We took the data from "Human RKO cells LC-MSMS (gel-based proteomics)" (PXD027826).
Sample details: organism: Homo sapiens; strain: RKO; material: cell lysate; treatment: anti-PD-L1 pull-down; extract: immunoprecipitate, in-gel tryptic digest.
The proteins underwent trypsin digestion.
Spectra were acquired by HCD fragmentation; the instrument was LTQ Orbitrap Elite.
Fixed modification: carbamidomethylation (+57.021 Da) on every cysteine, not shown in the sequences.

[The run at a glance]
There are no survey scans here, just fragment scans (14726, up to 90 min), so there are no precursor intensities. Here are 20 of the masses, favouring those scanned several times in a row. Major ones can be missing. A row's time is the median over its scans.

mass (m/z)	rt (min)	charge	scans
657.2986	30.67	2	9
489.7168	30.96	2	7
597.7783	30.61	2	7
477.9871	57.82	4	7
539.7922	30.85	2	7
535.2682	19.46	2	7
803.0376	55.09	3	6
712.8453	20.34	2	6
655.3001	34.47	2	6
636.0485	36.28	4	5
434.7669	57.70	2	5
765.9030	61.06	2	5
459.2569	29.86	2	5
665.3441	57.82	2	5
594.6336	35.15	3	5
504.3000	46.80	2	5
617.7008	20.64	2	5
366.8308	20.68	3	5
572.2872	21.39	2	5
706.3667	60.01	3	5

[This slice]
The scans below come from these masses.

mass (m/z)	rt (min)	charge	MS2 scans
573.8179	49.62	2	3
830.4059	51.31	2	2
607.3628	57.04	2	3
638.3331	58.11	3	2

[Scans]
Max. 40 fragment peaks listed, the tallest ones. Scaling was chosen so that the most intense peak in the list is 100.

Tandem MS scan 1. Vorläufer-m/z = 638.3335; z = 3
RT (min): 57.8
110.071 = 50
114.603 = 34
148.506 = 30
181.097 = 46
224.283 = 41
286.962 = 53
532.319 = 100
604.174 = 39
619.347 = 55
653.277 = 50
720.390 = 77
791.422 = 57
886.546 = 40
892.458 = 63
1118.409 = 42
Leading candidate: LDGHTEVTAPTATSPFLR 90%
Assigned peaks: 110.071 -> H immonium, 532.319 -> y4, 619.347 -> y5, 653.277 -> b6, 720.390 -> y6, 791.422 -> y7, 892.458 -> y8

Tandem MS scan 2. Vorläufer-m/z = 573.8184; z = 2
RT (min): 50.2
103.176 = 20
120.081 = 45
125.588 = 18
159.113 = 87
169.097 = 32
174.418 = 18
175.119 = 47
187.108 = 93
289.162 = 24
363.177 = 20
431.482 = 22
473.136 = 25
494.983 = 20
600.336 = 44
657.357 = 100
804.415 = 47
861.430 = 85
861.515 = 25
Leading candidate: VSVGFGPTINR 99%
Assigned peaks: 120.081 -> F immonium, 159.113 -> a2, 169.097 -> b2-H2O, 175.119 -> y1, 187.108 -> b2, 289.162 -> y2, 600.336 -> y5, 657.357 -> y6, 804.415 -> y7, 861.430 -> y8

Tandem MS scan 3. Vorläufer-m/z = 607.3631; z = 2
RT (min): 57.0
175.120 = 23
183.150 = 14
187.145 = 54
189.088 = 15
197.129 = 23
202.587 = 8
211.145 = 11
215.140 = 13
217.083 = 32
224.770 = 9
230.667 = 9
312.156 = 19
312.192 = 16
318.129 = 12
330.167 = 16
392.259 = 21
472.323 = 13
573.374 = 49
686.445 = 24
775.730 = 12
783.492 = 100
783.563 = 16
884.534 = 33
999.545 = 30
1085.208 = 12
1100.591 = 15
Leading candidate: LTDTPITVVVR 99%
Assigned peaks: 175.120 -> y1, 183.150 -> int PI-CO, 187.145 -> a2, 189.088 -> int TD-CO, 197.129 -> b2-H2O, 211.145 -> int PI, 215.140 -> b2, 217.083 -> int TD, 312.156 -> b3-H2O, 312.192 -> int TPI, 318.129 -> int TDT, 330.167 -> b3, 392.259 -> y7++, 472.323 -> y4, 573.374 -> y5, 686.445 -> y6, 783.492 -> y7, 884.534 -> y8, 999.545 -> y9, 1100.591 -> y10

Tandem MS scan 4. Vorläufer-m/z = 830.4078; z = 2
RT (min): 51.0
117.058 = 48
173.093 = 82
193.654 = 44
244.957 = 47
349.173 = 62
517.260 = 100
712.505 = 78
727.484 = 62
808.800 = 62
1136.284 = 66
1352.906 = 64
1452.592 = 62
Leading candidate: TALGEGNTVNWPASDK 60%
Assigned peaks: 173.093 -> b2, 349.173 -> y3, 517.260 -> y5

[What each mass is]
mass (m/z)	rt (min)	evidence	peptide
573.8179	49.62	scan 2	VSVGFGPTINR
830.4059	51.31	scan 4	TALGEGNTVNWPASDK (uncertain)
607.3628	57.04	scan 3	LTDTPITVVVR
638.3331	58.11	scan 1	LDGHTEVTAPTATSPFLR